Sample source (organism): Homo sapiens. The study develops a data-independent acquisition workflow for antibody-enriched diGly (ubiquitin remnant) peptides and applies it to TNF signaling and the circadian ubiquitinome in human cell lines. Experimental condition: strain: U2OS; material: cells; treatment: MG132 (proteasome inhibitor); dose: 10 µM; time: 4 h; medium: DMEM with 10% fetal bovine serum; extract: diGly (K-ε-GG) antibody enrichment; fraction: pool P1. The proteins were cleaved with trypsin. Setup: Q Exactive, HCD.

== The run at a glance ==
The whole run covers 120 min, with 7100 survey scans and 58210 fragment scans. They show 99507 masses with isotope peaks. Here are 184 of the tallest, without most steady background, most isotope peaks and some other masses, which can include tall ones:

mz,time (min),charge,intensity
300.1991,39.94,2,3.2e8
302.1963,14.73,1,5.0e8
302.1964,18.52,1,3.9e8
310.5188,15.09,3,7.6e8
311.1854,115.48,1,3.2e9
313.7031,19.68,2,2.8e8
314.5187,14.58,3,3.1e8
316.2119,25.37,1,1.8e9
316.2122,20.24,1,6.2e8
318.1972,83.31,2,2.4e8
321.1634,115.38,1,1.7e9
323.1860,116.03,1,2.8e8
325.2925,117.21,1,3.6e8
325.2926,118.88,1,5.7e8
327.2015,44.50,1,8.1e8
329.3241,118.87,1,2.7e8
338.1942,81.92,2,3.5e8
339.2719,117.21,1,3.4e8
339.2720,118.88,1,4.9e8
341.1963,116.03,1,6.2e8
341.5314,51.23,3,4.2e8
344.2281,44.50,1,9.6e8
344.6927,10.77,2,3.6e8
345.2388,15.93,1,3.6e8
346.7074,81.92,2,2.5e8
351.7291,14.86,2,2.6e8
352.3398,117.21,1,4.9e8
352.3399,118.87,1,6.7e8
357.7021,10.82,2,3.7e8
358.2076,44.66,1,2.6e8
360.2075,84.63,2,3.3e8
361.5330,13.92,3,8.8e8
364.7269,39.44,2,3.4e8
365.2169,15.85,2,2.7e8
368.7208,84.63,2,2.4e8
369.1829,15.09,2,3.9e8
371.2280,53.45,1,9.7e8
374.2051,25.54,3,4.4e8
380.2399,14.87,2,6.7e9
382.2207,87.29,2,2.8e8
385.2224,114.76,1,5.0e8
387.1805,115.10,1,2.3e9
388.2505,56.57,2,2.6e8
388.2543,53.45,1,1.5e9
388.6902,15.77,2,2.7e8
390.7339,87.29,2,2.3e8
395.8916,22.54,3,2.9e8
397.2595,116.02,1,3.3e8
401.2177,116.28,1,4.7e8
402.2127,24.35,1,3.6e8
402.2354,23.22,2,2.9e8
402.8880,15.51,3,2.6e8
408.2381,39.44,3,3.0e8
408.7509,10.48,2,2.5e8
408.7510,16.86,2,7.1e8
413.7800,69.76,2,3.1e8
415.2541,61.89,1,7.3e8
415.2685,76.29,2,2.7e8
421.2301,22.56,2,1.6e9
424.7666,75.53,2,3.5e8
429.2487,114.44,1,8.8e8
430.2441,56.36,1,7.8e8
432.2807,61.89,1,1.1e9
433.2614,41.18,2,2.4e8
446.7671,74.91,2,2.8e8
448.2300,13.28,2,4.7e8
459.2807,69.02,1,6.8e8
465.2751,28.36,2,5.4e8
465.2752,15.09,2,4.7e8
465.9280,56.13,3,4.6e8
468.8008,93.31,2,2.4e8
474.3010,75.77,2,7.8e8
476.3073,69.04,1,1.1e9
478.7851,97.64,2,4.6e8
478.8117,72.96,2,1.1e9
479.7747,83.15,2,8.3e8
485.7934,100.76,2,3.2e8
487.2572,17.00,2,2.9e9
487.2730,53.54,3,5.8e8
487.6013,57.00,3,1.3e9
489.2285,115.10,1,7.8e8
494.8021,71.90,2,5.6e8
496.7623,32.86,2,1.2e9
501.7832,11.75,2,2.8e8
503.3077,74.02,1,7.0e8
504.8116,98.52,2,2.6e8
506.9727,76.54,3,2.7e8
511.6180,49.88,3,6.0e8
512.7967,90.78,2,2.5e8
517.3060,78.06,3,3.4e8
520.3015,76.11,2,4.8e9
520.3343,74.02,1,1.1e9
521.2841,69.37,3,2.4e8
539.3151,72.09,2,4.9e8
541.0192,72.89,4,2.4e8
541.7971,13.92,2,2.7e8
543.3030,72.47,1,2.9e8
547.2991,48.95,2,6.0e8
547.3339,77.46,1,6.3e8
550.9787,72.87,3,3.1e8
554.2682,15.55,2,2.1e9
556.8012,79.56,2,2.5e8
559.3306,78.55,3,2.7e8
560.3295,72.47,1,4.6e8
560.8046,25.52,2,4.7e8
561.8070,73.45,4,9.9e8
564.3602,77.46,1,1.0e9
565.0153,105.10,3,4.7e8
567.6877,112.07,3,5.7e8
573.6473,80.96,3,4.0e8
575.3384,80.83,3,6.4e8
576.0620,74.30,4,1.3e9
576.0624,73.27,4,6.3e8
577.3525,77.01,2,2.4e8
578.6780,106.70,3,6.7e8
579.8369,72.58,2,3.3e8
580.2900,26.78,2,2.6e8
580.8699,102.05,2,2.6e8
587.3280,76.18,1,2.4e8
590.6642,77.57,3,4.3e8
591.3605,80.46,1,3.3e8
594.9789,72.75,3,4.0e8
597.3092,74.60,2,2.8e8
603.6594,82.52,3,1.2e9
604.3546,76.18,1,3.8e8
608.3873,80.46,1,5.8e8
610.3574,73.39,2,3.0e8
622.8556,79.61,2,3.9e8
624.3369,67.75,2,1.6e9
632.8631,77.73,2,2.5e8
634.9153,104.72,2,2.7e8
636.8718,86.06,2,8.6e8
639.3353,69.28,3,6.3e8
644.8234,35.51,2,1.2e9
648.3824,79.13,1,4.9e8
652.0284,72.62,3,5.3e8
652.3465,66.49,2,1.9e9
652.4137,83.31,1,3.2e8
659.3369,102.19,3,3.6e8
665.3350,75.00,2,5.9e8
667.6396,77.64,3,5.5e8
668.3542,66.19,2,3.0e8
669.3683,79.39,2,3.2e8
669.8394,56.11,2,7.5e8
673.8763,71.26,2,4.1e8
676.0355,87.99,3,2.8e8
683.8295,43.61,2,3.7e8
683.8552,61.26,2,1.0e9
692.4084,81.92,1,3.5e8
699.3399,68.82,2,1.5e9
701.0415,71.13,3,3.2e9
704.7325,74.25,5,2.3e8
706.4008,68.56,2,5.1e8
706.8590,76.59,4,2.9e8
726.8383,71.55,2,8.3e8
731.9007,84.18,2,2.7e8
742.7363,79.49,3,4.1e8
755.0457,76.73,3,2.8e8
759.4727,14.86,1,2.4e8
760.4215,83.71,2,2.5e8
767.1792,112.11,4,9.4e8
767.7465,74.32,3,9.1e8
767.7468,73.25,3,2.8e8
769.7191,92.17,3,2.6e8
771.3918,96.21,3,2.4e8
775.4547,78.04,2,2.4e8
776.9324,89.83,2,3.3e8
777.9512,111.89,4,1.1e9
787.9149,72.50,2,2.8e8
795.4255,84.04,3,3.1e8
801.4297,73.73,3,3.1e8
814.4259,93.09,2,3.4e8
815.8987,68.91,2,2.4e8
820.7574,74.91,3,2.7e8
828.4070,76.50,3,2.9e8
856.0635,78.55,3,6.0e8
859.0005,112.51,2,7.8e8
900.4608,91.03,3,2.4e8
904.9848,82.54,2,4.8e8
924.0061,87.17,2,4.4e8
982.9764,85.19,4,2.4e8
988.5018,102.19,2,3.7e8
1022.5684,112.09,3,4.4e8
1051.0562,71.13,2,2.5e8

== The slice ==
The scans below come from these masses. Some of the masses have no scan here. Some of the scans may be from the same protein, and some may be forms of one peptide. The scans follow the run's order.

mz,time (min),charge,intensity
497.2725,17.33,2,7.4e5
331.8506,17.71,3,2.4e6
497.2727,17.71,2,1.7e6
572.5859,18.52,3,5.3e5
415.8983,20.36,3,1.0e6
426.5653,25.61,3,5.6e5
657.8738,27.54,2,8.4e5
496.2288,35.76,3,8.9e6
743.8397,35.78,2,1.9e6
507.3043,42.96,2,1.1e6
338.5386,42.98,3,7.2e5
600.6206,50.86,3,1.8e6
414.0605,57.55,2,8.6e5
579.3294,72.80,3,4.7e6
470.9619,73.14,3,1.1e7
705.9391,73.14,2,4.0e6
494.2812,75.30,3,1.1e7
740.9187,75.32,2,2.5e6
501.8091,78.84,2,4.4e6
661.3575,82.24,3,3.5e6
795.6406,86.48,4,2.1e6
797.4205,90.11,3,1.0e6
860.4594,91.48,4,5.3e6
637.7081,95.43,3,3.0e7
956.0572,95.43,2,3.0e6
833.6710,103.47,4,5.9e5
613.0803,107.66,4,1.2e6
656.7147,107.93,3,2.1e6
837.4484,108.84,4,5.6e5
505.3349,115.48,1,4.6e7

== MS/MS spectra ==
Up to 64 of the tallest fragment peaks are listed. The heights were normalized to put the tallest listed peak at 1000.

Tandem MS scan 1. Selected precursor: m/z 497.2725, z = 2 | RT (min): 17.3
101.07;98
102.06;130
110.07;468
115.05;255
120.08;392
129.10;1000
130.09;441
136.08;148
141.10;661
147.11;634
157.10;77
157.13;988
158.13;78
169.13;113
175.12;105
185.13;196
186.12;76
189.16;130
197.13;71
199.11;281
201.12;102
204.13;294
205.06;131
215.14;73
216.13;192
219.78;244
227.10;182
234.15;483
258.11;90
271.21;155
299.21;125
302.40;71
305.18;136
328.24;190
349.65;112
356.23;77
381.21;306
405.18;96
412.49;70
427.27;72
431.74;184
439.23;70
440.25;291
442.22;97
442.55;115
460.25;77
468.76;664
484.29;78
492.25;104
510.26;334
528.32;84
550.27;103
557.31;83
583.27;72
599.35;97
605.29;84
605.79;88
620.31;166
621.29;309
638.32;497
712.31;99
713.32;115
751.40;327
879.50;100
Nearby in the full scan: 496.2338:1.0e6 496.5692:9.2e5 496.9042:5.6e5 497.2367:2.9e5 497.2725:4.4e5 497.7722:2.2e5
Labelled peaks:
mz,ion
147.11,y1+ +K
234.15,y2+ +S
381.21,y3+ +F
510.26,y4+ +E
638.32,y5+ +Q
751.40,y6+ +L
356.23,b2+ +K(+114.04)L
484.29,b3+ +Q
129.10,y1-H2O+
130.09,y1-NH3+
216.13,y2-H2O+
492.25,y4-H2O+
620.31,y5-H2O+
621.29,y5-NH3+
328.24,a2+
405.18,int QEF
101.07,Imm-Q
102.06,Imm-E
120.08,Imm-F
Peptide: K(+114.04)LQEFSK
Confidence: 0.99

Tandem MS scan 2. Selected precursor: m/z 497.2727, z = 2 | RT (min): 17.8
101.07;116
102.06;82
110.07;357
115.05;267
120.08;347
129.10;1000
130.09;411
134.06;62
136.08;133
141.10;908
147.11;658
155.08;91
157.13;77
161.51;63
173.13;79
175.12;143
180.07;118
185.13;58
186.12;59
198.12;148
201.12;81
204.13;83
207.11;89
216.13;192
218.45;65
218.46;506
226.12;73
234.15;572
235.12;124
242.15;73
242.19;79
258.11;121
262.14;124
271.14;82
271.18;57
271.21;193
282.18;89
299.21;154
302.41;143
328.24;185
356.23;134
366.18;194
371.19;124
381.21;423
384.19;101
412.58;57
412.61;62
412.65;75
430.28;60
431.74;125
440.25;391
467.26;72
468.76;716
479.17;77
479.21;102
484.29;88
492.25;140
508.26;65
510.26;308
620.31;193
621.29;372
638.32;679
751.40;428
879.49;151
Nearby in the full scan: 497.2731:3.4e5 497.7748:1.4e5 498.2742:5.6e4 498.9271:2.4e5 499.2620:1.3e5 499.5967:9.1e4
The same precursor as scan 1. The peaks in common include that scan's b2+, b3+, y1+, y2+, y3+, y4+, y5+ and y6+.
Labelled peaks:
mz,ion
147.11,y1+ +K
234.15,y2+ +S
381.21,y3+ +F
510.26,y4+ +E
638.32,y5+ +Q
751.40,y6+ +L
356.23,b2+ +K(+114.04)L
484.29,b3+ +Q
129.10,y1-H2O+
130.09,y1-NH3+
216.13,y2-H2O+
492.25,y4-H2O+
620.31,y5-H2O+
621.29,y5-NH3+
467.26,b3-NH3+
328.24,a2+
371.19,int LQE
101.07,Imm-Q
102.06,Imm-E
120.08,Imm-F
Peptide: K(+114.04)LQEFSK
Confidence: 0.99

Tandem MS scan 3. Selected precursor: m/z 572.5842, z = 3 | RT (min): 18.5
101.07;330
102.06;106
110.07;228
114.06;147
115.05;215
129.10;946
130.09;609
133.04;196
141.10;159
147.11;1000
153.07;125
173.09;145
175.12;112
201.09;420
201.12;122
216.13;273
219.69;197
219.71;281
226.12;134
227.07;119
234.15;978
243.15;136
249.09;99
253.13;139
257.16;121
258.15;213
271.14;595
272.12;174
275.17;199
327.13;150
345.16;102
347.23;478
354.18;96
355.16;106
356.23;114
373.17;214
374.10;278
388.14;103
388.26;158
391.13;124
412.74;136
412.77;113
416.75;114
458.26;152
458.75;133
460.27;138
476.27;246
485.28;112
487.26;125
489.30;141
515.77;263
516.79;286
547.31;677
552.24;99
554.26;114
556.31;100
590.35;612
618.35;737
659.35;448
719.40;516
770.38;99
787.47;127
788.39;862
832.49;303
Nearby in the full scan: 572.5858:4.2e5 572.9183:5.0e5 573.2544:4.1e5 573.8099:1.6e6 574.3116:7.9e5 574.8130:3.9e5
Labelled peaks:
mz,ion
147.11,y1+ +K
234.15,y2+ +S
347.23,y3+ +I
476.27,y4+ +E
547.31,y5+ +A
618.35,y6+ +A
719.40,y7+ +T
391.13,b3+ +QDM(+15.99)
129.10,y1-H2O+
130.09,y1-NH3+
216.13,y2-H2O+
458.26,y4-H2O+
227.07,b2-NH3+
327.13,b3-CH4SO+
374.10,b3-NH3+
101.07,a1+
272.12,int AAE
373.17,int TAAE
102.06,Imm-E
133.04,Imm-C(cam)
Peptide: QDM(+15.99)K(+114.04)GC(+57.02)M(+15.99)TAAEISK
Confidence: 0.99

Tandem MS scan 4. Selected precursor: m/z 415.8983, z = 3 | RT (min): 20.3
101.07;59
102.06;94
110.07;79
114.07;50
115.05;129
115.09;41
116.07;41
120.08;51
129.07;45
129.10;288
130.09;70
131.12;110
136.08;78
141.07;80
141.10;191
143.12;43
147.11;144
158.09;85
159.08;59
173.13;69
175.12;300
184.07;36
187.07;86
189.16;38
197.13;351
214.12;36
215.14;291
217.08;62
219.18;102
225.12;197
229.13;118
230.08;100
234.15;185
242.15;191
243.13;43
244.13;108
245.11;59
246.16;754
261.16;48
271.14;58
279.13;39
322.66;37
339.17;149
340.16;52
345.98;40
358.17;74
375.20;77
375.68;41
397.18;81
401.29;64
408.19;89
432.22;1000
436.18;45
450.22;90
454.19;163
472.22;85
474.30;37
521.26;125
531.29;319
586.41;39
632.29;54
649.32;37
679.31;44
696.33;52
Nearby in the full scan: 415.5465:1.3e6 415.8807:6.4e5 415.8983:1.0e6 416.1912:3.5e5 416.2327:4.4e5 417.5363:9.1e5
Labelled peaks:
mz,ion
147.11,y1+ +K
234.15,y2+ +S
450.22,y4+ +SE
521.26,y5+ +A
649.32,y6+ +Q
242.15,b2+ +LQ
129.10,y1-H2O+
130.09,y1-NH3+
632.29,y6-NH3+
225.12,b2-NH3+
101.07,Imm-Q
102.06,Imm-E
Peptide: LQLK(+114.04)QASESK
Confidence: 0.90

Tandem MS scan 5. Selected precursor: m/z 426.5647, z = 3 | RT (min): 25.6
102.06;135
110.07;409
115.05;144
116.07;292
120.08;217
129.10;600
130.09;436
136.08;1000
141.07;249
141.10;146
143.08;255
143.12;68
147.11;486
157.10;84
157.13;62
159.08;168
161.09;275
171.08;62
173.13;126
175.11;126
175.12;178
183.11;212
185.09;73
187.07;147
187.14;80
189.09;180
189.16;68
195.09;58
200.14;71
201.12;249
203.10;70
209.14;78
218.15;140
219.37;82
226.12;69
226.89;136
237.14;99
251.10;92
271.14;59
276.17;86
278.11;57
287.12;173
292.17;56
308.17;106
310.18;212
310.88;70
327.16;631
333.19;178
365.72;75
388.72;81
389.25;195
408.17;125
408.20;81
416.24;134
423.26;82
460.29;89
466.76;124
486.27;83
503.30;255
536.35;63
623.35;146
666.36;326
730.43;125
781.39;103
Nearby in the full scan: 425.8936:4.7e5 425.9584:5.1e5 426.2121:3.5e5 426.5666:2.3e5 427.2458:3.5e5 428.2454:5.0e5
Labelled peaks: no ion series assigned
Peptide: not identified

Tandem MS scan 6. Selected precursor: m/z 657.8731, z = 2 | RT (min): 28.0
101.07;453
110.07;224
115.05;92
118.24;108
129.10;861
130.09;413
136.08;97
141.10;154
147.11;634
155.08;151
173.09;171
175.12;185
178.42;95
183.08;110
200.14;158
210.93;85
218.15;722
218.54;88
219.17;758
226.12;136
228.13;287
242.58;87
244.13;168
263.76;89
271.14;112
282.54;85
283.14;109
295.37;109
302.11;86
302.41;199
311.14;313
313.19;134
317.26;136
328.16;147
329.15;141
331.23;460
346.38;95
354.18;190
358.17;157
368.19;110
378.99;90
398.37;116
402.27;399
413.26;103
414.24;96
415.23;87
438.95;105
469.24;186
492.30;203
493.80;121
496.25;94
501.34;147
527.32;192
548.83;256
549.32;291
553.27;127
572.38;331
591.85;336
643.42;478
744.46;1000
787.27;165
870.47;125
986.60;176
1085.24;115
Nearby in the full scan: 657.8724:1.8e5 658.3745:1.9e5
Labelled peaks:
mz,ion
147.11,y1+ +K
218.15,y2+ +A
331.23,y3+ +L
402.27,y4+ +A
501.34,y5+ +V
572.38,y6+ +A
643.42,y7+ +A
744.46,y8+ +T
986.60,y9+ +K(+114.04)
493.80,y9++
329.15,b3+ +EAQ
129.10,y1-H2O+
130.09,y1-NH3+
200.14,y2-H2O+
548.83,y10-H2O++
549.32,y10-NH3++
183.08,b2-H2O+
311.14,b3-H2O+
553.27,b4-H2O+
173.09,a2+
226.12,int TAA-H2O
244.13,int TAA
313.19,int AAVA
415.23,int K(+114.04)TA
101.07,Imm-Q
Peptide: EAQK(+114.04)TAAVALAK
Confidence: 0.99

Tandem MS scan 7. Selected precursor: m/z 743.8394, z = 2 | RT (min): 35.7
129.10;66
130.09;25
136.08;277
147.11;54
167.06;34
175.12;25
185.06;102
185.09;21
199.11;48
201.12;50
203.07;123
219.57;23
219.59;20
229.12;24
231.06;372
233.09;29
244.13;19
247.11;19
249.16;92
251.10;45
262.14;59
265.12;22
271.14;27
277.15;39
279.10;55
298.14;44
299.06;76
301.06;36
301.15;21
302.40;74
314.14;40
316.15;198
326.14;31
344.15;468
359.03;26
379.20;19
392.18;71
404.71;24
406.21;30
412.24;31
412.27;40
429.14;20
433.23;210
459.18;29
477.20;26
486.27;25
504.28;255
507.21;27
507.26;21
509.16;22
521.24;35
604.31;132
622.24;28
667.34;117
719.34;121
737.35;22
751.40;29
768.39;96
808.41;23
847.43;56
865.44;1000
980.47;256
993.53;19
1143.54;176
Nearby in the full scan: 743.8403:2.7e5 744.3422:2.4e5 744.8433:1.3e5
Labelled peaks:
mz,ion
147.11,y1+ +K
262.14,y2+ +D
504.28,y3+ +K(+114.04)
667.34,y4+ +Y
768.39,y5+ +T
865.44,y6+ +P
433.23,y6++
980.47,y7+ +D
1143.54,y8+ +Y
231.06,b2+ +DD
344.15,b3+ +I
507.21,b4+ +Y
622.24,b5+ +D
129.10,y1-H2O+
130.09,y1-NH3+
244.13,y2-H2O+
486.27,y3-H2O+
847.43,y6-H2O+
326.14,b3-H2O+
203.07,a2+
316.15,a3+
199.11,int PT
201.12,int DI-CO
229.12,int DI
247.11,int TY-H2O
249.16,int IY-CO
251.10,int YD-CO
265.12,int TY
277.15,int IY
279.10,int YD
314.14,int DPT
392.18,int DIY
406.21,int YK(+114.04)
477.20,int YDPT
507.26,int TYK(+114.04)
521.24,int YK(+114.04)D
604.31,int PTYK(+114.04)
719.34,int PTYK(+114.04)D
136.08,Imm-Y
Peptide: DDIYDPTYK(+114.04)DK
Confidence: 0.99

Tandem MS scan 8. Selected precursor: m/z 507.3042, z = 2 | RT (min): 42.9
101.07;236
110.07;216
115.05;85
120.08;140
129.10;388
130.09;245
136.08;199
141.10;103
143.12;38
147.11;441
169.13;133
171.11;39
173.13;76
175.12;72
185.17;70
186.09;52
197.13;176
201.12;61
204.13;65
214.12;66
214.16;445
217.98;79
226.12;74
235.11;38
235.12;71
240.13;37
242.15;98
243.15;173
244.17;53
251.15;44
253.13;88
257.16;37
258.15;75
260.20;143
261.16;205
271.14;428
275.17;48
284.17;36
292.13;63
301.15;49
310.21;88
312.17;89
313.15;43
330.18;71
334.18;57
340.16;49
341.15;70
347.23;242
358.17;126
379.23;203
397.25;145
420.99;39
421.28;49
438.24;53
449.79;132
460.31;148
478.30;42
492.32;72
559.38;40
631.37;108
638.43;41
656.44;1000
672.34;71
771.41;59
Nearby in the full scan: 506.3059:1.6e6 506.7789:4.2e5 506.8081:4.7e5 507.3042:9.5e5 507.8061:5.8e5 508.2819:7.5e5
Labelled peaks:
mz,ion
147.11,y1+ +K
260.20,y2+ +L
347.23,y3+ +S
460.31,y4+ +L
559.38,y5+ +V
656.44,y6+ +P
449.79,y7++ +K(+114.04)
358.17,b2+ +DK(+114.04)
129.10,y1-H2O+
130.09,y1-NH3+
638.43,y6-H2O+
340.16,b2-H2O+
341.15,b2-NH3+
330.18,a2+
310.21,int PVL
397.25,int PVLS
Peptide: DK(+114.04)PVLSLK
Confidence: 0.99

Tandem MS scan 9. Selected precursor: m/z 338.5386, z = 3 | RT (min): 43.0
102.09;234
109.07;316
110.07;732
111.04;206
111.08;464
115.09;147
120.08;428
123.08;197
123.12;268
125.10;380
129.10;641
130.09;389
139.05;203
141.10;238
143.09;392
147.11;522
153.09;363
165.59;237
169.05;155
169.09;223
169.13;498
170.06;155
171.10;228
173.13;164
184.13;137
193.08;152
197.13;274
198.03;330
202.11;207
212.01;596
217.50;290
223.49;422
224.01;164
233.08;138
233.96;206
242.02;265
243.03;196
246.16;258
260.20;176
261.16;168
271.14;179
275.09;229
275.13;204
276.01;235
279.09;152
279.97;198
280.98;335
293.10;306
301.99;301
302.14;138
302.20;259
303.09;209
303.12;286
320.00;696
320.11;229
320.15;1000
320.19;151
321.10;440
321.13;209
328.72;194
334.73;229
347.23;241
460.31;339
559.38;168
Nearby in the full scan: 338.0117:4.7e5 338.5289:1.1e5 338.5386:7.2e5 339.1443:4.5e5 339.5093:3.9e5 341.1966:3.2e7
The same neutral mass as scan 8, at another charge and at about the same time. Recurring here: scan 8's y1+, y2+, y3+, y4+ and y5+.
Labelled peaks:
mz,ion
147.11,y1+ +K
260.20,y2+ +L
347.23,y3+ +S
460.31,y4+ +L
559.38,y5+ +V
328.72,y6++ +P
129.10,y1-H2O+
130.09,y1-NH3+
Peptide: DK(+114.04)PVLSLK
Confidence: 0.90

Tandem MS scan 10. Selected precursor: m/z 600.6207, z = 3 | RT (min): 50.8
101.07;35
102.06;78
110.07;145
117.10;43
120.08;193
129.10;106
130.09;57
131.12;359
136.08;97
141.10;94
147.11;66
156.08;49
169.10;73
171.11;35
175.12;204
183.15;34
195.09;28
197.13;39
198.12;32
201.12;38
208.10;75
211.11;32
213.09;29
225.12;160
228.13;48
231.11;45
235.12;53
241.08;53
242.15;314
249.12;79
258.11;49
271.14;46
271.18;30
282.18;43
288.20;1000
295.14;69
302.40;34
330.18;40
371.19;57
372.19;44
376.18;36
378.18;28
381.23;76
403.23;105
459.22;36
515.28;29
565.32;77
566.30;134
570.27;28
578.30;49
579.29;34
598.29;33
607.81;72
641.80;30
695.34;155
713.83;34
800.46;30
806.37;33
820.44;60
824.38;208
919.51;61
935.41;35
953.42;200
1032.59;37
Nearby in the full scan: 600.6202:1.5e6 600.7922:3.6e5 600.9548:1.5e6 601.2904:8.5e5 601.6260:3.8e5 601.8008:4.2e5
Labelled peaks:
mz,ion
175.12,y1+ +R
288.20,y2+ +I
403.23,y3+ +D
566.30,y4+ +Y
695.34,y5+ +E
824.38,y6+ +E
953.42,y7+ +E
598.29,y8++ +K(+114.04)
641.80,y9++ +S
242.15,b2+ +LQ
371.19,b3+ +E
271.18,y2-NH3+
806.37,y6-H2O+
935.41,y7-H2O+
225.12,b2-NH3+
258.11,int QE
330.18,int SK(+114.04)
372.19,int K(+114.04)E
459.22,int SK(+114.04)E
101.07,Imm-Q
102.06,Imm-E
120.08,Imm-F
136.08,Imm-Y
Peptide: LQEFSK(+114.04)EEEYDIR
Confidence: 0.99

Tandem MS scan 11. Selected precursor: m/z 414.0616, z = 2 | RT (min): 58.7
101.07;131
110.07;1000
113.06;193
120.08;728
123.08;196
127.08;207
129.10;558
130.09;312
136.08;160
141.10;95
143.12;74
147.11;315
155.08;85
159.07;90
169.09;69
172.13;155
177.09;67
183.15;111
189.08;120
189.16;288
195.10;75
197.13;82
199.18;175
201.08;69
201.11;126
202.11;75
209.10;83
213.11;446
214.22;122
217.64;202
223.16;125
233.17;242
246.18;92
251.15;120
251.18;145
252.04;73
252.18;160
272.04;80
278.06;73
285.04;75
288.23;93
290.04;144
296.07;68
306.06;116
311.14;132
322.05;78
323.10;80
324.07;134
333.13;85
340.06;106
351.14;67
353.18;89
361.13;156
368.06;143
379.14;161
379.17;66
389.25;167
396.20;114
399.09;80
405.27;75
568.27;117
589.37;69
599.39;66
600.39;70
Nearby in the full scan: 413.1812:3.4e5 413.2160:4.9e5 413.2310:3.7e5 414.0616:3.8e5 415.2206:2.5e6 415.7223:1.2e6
Labelled peaks: no ion series assigned
Peptide: unassigned

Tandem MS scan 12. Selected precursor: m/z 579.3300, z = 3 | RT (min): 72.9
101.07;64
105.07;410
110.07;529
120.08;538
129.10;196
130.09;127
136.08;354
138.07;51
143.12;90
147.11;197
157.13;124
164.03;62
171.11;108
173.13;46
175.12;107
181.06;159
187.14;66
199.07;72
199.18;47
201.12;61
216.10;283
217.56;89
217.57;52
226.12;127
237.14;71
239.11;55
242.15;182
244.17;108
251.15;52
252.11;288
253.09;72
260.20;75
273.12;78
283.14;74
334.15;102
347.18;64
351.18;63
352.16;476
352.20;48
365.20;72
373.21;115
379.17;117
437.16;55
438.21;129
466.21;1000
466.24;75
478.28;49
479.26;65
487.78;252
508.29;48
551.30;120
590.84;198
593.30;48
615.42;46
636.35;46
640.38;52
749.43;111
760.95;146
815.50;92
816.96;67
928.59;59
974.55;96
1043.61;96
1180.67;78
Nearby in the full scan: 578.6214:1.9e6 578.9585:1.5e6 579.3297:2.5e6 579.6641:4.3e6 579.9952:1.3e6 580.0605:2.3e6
Labelled peaks:
mz,ion
147.11,y1+ +K
260.20,y2+ +I
187.14,y3++ +L
615.42,y4+ +K(+114.04)
815.50,y6+ +AE
928.59,y7+ +I
1043.61,y8+ +D
1180.67,y9+ +H
590.84,y9++
640.38,y10++ +V
760.95,y13++ +GLA
216.10,b2+ +SQ
273.12,b3+ +G
129.10,y1-H2O+
130.09,y1-NH3+
199.07,b2-NH3+
242.15,int GLA
352.16,int VHD
101.07,Imm-Q
110.07,Imm-H
Peptide: SQGLAVHDIAEK(+114.04)LIK
Confidence: 0.99
Another precursor seems to contribute: AIPQLQGYLR (2+), giving y1+ 175.12, y4+ 508.29, y5+ 636.35, y6+ 749.43, y8+ 974.55

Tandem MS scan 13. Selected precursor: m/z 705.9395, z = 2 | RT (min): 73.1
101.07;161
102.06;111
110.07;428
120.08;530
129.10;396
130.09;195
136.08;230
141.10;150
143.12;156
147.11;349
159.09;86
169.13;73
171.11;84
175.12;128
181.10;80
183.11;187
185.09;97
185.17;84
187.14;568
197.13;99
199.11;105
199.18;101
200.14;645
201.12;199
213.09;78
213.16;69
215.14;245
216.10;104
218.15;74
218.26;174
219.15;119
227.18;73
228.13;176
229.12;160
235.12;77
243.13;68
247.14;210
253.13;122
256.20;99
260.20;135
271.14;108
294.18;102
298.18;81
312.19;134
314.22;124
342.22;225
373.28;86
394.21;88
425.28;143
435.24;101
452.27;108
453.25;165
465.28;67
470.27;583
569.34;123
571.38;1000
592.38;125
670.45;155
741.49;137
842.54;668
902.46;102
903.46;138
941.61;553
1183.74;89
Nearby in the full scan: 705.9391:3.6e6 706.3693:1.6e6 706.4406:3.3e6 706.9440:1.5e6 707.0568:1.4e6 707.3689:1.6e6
Labelled peaks:
mz,ion
147.11,y1+ +K
260.20,y2+ +L
373.28,y3+ +L
571.38,y5+ +PT
670.45,y6+ +V
741.49,y7+ +A
842.54,y8+ +T
941.61,y9+ +V
1183.74,y10+ +K(+114.04)
592.38,y10++
228.13,b2+ +NL
470.27,b3+ +K(+114.04)
569.34,b4+ +V
129.10,y1-H2O+
130.09,y1-NH3+
452.27,b3-H2O+
453.25,b3-NH3+
200.14,a2+
143.12,int AV-CO
169.13,int VP-CO
171.11,int AV
181.10,int PT-H2O
183.11,int VT-H2O
187.14,int TL-CO
197.13,int VP
199.11,int PT
199.18,int LL-CO
201.12,int VT
215.14,int TL
227.18,int LL
294.18,int PTL-H2O
298.18,int VPT
312.19,int PTL
314.22,int K(+114.04)V-CO
342.22,int K(+114.04)V
425.28,int PTLL
Peptide: NLK(+114.04)VTAVPTLLK
Confidence: 0.99

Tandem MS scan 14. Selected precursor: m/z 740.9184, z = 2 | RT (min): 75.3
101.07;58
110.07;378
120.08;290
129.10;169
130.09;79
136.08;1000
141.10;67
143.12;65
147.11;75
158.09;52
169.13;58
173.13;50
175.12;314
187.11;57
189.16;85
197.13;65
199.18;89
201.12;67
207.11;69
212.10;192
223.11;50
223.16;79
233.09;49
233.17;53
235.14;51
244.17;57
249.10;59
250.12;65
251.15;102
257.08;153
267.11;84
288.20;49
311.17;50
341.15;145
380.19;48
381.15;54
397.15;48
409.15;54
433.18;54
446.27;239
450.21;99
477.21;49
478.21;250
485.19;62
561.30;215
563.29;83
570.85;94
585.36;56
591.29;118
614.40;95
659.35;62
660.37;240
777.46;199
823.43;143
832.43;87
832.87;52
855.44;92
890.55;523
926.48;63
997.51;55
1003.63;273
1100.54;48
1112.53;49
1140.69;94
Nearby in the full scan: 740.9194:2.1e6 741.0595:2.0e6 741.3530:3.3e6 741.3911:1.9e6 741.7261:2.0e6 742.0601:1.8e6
Labelled peaks:
mz,ion
175.12,y1+ +R
288.20,y2+ +L
614.40,y5+ +NLV
777.46,y6+ +Y
890.55,y7+ +L
1003.63,y8+ +I
1140.69,y9+ +H
570.85,y9++
212.10,b2+ +PN
341.15,b3+ +E
478.21,b4+ +H
591.29,b5+ +I
158.09,y1-NH3+
450.21,a4+
563.29,a5+
223.16,int HI-CO
249.10,int EH-H2O
251.15,int HI
267.11,int EH
380.19,int EHI
381.15,int NEH
110.07,Imm-H
136.08,Imm-Y
Peptide: PNEHILYNLVLR
Confidence: 0.99

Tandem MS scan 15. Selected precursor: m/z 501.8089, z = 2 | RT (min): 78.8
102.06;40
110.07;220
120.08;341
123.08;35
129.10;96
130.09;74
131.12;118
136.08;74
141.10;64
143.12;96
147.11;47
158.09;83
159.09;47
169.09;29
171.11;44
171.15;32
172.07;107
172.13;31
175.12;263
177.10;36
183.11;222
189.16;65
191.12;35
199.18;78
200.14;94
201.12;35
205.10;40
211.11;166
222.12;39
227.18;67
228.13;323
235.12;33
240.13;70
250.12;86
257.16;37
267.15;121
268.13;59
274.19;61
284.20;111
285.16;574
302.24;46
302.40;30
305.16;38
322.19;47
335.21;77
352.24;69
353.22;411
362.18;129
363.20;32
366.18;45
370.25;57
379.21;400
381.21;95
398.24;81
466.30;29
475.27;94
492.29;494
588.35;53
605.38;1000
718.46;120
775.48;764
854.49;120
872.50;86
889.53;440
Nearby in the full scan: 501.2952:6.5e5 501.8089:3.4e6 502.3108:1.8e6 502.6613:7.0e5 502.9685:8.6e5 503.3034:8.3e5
Labelled peaks:
mz,ion
175.12,y1+ +R
322.19,y2+ +F
379.21,y3+ +G
492.29,y4+ +L
605.38,y5+ +L
718.46,y6+ +I
775.48,y7+ +G
889.53,y8+ +N
228.13,b2+ +IN
285.16,b3+ +G
398.24,b4+ +I
158.09,y1-NH3+
305.16,y2-NH3+
362.18,y3-NH3+
475.27,y4-NH3+
588.35,y5-NH3+
872.50,y8-NH3+
211.11,b2-NH3+
267.15,b3-H2O+
268.13,b3-NH3+
381.21,b4-NH3+
200.14,a2+
257.16,a3+
370.25,a4+
143.12,int GI-CO
171.11,int GI
172.07,int NG
177.10,int GF-CO
199.18,int IL-CO
205.10,int GF
227.18,int IL
284.20,int GIL
120.08,Imm-F
Peptide: INGILLGFR
Confidence: 0.99

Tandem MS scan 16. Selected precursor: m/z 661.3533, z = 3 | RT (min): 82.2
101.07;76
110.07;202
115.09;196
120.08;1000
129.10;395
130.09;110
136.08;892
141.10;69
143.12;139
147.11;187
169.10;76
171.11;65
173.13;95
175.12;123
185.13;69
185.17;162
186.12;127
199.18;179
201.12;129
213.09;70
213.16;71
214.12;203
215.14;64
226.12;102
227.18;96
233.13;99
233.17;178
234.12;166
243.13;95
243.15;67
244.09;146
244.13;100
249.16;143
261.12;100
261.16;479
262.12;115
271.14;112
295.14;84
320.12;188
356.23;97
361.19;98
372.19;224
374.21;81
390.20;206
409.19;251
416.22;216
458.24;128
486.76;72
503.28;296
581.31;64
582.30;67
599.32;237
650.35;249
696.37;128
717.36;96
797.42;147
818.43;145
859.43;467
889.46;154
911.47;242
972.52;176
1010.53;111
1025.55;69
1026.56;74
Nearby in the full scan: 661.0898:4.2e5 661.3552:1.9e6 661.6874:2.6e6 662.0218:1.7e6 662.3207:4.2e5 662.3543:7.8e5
Labelled peaks:
mz,ion
147.11,y1+ +K
261.16,y2+ +N
390.20,y3+ +E
503.28,y4+ +L
650.35,y5+ +F
797.42,y6+ +F
911.47,y7+ +N
1010.53,y8+ +V
356.23,b2+ +LK(+114.04)
599.32,b4+ +QD
696.37,b5+ +P
859.43,b6+ +Y
972.52,b7+ +L
486.76,b7++
129.10,y1-H2O+
130.09,y1-NH3+
243.15,y2-H2O+
244.13,y2-NH3+
372.19,y3-H2O+
581.31,b4-H2O+
185.17,int LV-CO
186.12,int VN-CO
213.09,int DP
213.16,int LV
214.12,int VN
215.14,int LE-CO
233.13,int PY-CO
234.12,int NF-CO
243.13,int LE
244.09,int QD
261.12,int PY
262.12,int NF
295.14,int FF
361.19,int VNF
374.21,int PYL
409.19,int NFF
101.07,Imm-Q
120.08,Imm-F
136.08,Imm-Y
Peptide: LK(+114.04)QDPYLVNFFLENK
Confidence: 0.99

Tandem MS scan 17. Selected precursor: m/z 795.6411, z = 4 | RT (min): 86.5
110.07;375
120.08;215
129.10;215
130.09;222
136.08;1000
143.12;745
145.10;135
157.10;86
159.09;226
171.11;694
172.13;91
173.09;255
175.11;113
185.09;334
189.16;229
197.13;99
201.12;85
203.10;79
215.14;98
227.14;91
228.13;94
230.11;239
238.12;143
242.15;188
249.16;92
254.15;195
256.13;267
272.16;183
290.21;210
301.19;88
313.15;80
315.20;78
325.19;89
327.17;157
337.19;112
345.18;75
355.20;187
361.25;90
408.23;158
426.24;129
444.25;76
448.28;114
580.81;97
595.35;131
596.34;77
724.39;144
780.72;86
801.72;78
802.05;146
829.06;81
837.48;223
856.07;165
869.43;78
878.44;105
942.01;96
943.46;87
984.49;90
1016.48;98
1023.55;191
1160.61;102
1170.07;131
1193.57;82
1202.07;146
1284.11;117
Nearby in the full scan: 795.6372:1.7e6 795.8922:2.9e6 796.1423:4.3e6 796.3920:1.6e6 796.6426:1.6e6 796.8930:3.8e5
Labelled peaks: no ion series assigned
Peptide: no confident match

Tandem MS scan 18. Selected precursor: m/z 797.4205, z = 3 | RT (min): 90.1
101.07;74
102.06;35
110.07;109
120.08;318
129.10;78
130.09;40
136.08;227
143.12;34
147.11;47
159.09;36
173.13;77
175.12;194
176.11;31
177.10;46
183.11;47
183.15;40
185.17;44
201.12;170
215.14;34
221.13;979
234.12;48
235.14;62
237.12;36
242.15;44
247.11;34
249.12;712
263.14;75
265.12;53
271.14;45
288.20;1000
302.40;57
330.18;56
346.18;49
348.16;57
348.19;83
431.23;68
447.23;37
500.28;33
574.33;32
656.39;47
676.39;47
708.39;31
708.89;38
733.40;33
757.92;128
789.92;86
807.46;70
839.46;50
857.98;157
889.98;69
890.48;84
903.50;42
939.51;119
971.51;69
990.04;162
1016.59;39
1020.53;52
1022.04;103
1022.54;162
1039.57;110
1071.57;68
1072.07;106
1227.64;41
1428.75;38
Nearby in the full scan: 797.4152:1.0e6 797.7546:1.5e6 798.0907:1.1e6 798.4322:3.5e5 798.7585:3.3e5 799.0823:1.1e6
Labelled peaks:
mz,ion
175.12,y1+ +R
288.20,y2+ +L
500.28,y4+ +PD
656.39,y5+ +R
708.39,y12++
789.92,y13++ +Y
839.46,y14++ +V
889.98,y15++ +T
971.51,y16++ +Y
1022.04,y17++ +T
1071.57,y18++ +V
249.12,b2+ +TF
348.19,b3+ +V
676.39,y12-CH4SO++
757.92,y13-CH4SO++
807.46,y14-CH4SO++
857.98,y15-CH4SO++
939.51,y16-CH4SO++
990.04,y17-CH4SO++
1039.57,y18-CH4SO++
330.18,b3-H2O+
431.23,b4-H2O+
1428.75,b13-CH4SO+
221.13,a2+
173.13,int VT-CO
183.11,int VT-H2O
201.12,int VT
235.14,int VY-CO
237.12,int TY-CO
247.11,int TY-H2O
263.14,int VY
265.12,int TY
348.16,int SM(+15.99)I
447.23,int VSM(+15.99)I
102.06,Imm-E
120.08,Imm-F
136.08,Imm-Y
708.89,y12++ iso1
890.48,y15++ iso1
1022.54,y17++ iso1
1072.07,y18++ iso1
Peptide: TFVTYTVYVSM(+15.99)IALERPDLR
Confidence: 0.99

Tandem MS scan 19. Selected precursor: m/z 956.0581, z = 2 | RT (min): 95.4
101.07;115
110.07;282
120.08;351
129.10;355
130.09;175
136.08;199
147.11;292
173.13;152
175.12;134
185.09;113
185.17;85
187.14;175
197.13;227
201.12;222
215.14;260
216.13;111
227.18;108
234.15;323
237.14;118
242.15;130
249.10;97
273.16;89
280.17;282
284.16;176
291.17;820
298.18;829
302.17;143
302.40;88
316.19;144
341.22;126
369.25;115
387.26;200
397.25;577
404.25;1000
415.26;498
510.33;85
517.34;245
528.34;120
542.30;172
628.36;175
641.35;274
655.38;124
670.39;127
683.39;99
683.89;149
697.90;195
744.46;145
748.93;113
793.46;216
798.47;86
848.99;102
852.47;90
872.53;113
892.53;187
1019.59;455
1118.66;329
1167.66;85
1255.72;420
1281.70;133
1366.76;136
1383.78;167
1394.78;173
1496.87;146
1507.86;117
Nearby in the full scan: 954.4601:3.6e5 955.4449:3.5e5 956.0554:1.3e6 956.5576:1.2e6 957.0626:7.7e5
Labelled peaks:
mz,ion
147.11,y1+ +K
234.15,y2+ +S
291.17,y3+ +G
404.25,y4+ +L
517.34,y5+ +I
744.46,y7+ +NL
872.53,y8+ +Q
1019.59,y9+ +F
1118.66,y10+ +V
1255.72,y11+ +H
628.36,y11++
1383.78,y12+ +Q
1496.87,y13+ +I
748.93,y13++
798.47,y14++ +V
848.99,y15++ +T
215.14,b2+ +IT
316.19,b3+ +T
415.26,b4+ +V
528.34,b5+ +I
793.46,b7+ +QH
892.53,b8+ +V
1167.66,b10+ +FQ
1281.70,b11+ +N
641.35,b11++
1394.78,b12+ +L
697.90,b12++
1507.86,b13+ +I
129.10,y1-H2O+
130.09,y1-NH3+
216.13,y2-H2O+
273.16,y3-H2O+
1366.76,y12-NH3+
683.39,y12-H2O++
197.13,b2-H2O+
298.18,b3-H2O+
397.25,b4-H2O+
510.33,b5-H2O+
187.14,a2+
387.26,a4+
173.13,int TV-CO
201.12,int TV
227.18,int LI
237.14,int HV
242.15,int IQ
284.16,int TTV-H2O
302.17,int TTV
341.22,int VIQ
101.07,Imm-Q
110.07,Imm-H
120.08,Imm-F
683.89,y12-H2O++ iso1
Peptide: ITTVIQHVFQNLILGSK
Confidence: 0.99

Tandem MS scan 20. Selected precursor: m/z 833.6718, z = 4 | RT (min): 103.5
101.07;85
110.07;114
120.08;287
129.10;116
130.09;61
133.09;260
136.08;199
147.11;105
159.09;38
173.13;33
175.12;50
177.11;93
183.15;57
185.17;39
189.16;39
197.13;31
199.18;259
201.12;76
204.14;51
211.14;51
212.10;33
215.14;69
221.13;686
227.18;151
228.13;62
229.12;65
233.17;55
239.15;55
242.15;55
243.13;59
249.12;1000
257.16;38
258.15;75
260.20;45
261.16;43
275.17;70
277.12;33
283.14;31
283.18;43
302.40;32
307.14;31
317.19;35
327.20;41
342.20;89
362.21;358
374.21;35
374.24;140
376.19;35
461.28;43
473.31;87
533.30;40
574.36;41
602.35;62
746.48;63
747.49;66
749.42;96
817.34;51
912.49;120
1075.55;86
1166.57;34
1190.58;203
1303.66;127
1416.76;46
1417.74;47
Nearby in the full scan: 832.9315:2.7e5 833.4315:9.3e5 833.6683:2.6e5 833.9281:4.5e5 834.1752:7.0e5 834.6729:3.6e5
Labelled peaks:
mz,ion
147.11,y1+ +K
204.14,y2+ +G
533.30,y5+ +SLE
227.18,b2+ +LL
129.10,y1-H2O+
130.09,y1-NH3+
258.15,y5-H2O++
199.18,a2+
101.07,Imm-Q
120.08,Imm-F
Peptide: LLVELGFSK(+114.04)VFQAENPFDFM(+15.99)ENISLEGK
Confidence: 0.55
Other contenders: another sequence or form, probability 0.45
Another precursor seems to contribute: TFIIDYYFEVVQK (2+), giving b2+ 249.12, y2+ 275.17, b3+ 362.21, y3+ 374.24, y4+ 473.31, y5+ 602.35, y6+ 749.42, y7+ 912.49, y8+ 1075.55, y9+ 1190.58, y10+ 1303.66

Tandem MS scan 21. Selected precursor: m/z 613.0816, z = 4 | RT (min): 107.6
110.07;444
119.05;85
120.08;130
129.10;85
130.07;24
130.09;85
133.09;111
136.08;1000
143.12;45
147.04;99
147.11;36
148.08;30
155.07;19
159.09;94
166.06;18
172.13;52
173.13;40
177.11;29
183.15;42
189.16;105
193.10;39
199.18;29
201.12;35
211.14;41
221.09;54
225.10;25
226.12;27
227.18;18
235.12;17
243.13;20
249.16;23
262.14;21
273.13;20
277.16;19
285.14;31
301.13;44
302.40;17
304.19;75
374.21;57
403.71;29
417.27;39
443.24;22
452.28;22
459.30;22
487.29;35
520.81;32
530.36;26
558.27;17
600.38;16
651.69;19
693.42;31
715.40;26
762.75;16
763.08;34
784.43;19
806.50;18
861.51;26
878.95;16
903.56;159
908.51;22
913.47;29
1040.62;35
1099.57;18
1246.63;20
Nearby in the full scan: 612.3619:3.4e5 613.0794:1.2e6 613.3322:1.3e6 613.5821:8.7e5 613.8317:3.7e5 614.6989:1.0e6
Labelled peaks: no ion series assigned
Peptide: no peptide assigned

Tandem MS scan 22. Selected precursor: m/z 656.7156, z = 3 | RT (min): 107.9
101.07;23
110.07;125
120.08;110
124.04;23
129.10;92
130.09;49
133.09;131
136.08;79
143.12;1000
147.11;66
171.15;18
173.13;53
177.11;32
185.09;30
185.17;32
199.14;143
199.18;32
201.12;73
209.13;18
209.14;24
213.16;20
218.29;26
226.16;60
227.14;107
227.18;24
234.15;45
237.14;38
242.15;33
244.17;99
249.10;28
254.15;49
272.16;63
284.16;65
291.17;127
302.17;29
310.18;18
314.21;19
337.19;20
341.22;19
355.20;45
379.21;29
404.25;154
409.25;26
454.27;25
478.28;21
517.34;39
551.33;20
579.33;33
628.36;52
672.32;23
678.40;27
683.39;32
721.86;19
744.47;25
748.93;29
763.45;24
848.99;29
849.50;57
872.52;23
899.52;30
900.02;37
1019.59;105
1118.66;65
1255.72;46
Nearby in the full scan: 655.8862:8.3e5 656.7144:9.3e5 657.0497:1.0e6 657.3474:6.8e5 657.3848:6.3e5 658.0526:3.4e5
Against scan 19, this peptide measures about 57.02 Da heavier. Recurring here: that scan's y7+, y8+, y9+, y10+, y11+, y11++, y13++ and y15++. Shifted by that mass: scan 19's b2+ to 272.16.
Labelled peaks:
mz,ion
147.11,y1+ +K
234.15,y2+ +S
291.17,y3+ +G
404.25,y4+ +L
517.34,y5+ +I
744.47,y7+ +NL
872.52,y8+ +Q
1019.59,y9+ +F
1118.66,y10+ +V
1255.72,y11+ +H
628.36,y11++
748.93,y13++ +IQ
848.99,y15++ +TV
899.52,y16++ +T
272.16,b2+ +(+57.02)-IT
129.10,y1-H2O+
130.09,y1-NH3+
683.39,y12-H2O++
254.15,b2-H2O+
355.20,b3-H2O+
454.27,b4-H2O+
143.12,a1+
244.17,a2+
173.13,int TV-CO
185.17,int VI-CO
199.18,int LI-CO
201.12,int TV
209.14,int HV-CO
213.16,int VI
227.18,int LI
237.14,int HV
242.15,int IQ
284.16,int TTV-H2O
302.17,int TTV
314.21,int TVI
341.22,int VIQ
379.21,int IQH
478.28,int VIQH
101.07,Imm-Q
110.07,Imm-H
120.08,Imm-F
849.50,y15++ iso1
900.02,y16++ iso1
Peptide: (+57.02)-ITTVIQHVFQNLILGSK
Confidence: 0.85
Other contenders: another sequence or form, probability 0.15

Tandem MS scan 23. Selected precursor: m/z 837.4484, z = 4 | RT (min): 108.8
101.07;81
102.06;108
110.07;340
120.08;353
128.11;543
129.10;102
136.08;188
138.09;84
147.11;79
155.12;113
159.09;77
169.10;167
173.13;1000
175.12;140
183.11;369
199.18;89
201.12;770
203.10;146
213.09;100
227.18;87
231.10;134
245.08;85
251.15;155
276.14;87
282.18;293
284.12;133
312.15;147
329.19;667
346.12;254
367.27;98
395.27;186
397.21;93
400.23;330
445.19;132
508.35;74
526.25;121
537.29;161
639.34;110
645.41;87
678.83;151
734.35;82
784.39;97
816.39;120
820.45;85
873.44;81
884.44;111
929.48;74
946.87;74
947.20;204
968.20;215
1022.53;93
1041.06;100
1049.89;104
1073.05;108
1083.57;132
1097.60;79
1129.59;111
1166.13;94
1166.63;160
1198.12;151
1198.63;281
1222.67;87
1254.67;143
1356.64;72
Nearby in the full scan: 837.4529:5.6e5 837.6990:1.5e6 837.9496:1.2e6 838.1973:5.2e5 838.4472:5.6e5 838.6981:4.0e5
Labelled peaks:
mz,ion
175.12,y1+ +R
329.19,y3+ +PG
400.23,y4+ +A
537.29,y5+ +H
884.44,y8+ +SM(+15.99)L
1356.64,y12+
678.83,y12++
816.39,y14++ +FQ
929.48,y16++ +LL
1022.53,y18++ +SV
1073.05,y19++ +T
1129.59,y20++ +L
1198.12,y21++ +H
1254.67,y22++ +L
968.20,y26+++
201.12,b2+ +VT
445.19,b4+ +ED
820.45,y8-CH4SO+
734.35,y13-NH3++
784.39,y14-CH4SO++
1041.06,y19-CH4SO++
1097.60,y20-CH4SO++
1166.13,y21-CH4SO++
1222.67,y22-CH4SO++
183.11,b2-H2O+
312.15,b3-H2O+
173.13,a2+
169.10,int PA
199.18,int LI-CO
203.10,int TE-CO
213.09,int DP
227.18,int LI
231.10,int TE
245.08,int ED
251.15,int LH
276.14,int FQ
282.18,int PAL
284.12,int DPA
346.12,int TED
395.27,int PALI
397.21,int DPAL
508.35,int PALIL
645.41,int PALILH
101.07,Imm-Q
102.06,Imm-E
110.07,Imm-H
120.08,Imm-F
1166.63,y21-CH4SO++ iso1
1198.63,y21++ iso1
Peptide: VTEDPALILHLTSVLLFQFSTHSM(+15.99)LHAPGR
Confidence: 0.99

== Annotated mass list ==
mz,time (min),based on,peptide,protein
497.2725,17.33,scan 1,K(+114.04)LQEFSK,TRIM16L (or a close relative)
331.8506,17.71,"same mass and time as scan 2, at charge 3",K(+114.04)LQEFSK,TRIM16L (or a close relative)
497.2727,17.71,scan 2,K(+114.04)LQEFSK,TRIM16L (or a close relative)
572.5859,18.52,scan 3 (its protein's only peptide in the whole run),QDM(+15.99)K(+114.04)GC(+57.02)M(+15.99)TAAEISK,ARL5B (rests on one peptide)
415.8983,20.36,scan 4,LQLK(+114.04)QASESK,CENPH
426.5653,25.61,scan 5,not assigned,-
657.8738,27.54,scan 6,EAQK(+114.04)TAAVALAK,FHIP2A
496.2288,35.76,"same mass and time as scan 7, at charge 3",DDIYDPTYK(+114.04)DK,SCD
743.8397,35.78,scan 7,DDIYDPTYK(+114.04)DK,SCD
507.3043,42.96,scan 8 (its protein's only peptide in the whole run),DK(+114.04)PVLSLK,FBXL4 (rests on one peptide)
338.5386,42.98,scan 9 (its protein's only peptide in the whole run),DK(+114.04)PVLSLK,FBXL4 (rests on one peptide)
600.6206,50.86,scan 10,LQEFSK(+114.04)EEEYDIR,TRIM16L (or a close relative)
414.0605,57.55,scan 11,not assigned,-
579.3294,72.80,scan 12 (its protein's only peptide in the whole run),SQGLAVHDIAEK(+114.04)LIK,ADCK5 (rests on one peptide)
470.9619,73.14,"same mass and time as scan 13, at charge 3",NLK(+114.04)VTAVPTLLK,TXNDC17
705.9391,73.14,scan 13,NLK(+114.04)VTAVPTLLK,TXNDC17
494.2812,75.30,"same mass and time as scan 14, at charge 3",PNEHILYNLVLR,FHIP2A
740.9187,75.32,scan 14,PNEHILYNLVLR,FHIP2A
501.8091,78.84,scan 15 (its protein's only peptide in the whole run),INGILLGFR,SDK2 (rests on one peptide)
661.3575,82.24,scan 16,LK(+114.04)QDPYLVNFFLENK,FHIP2A
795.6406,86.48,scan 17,not assigned,-
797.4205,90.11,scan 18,TFVTYTVYVSM(+15.99)IALERPDLR,PSMD6
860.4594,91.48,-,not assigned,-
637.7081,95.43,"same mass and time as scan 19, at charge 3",ITTVIQHVFQNLILGSK,CENPH
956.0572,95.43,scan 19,ITTVIQHVFQNLILGSK,CENPH
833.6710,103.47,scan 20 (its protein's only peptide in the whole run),LLVELGFSK(+114.04)VFQAENPFDFM(+15.99)ENISLEGK (uncertain),"RRM2B, if the peptide is right (rests on one peptide)"
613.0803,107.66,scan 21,not assigned,-
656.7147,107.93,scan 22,(+57.02)-ITTVIQHVFQNLILGSK,CENPH
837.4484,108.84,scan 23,VTEDPALILHLTSVLLFQFSTHSM(+15.99)LHAPGR,UFL1
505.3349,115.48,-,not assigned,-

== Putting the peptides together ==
- Scans 1, 2 and 10: 2 peptides of Tripartite motif-containing protein 16-like protein (TRIM16L, Q309B1). These scans cover residues 115-128 of its 348 residues. Each could also come from a close relative.
- Scans 4, 19 and 22: 2 peptides of Centromere protein H (CENPH, Q9H3R5). These scans cover residues 162-171 and 208-224 of its 247 residues.
- Scans 6, 14 and 16: 3 peptides of FHF complex subunit HOOK interacting protein 2A (FHIP2A, Q5W0V3). These scans cover residues 162-176, 373-384 and 482-493 of its 765 residues.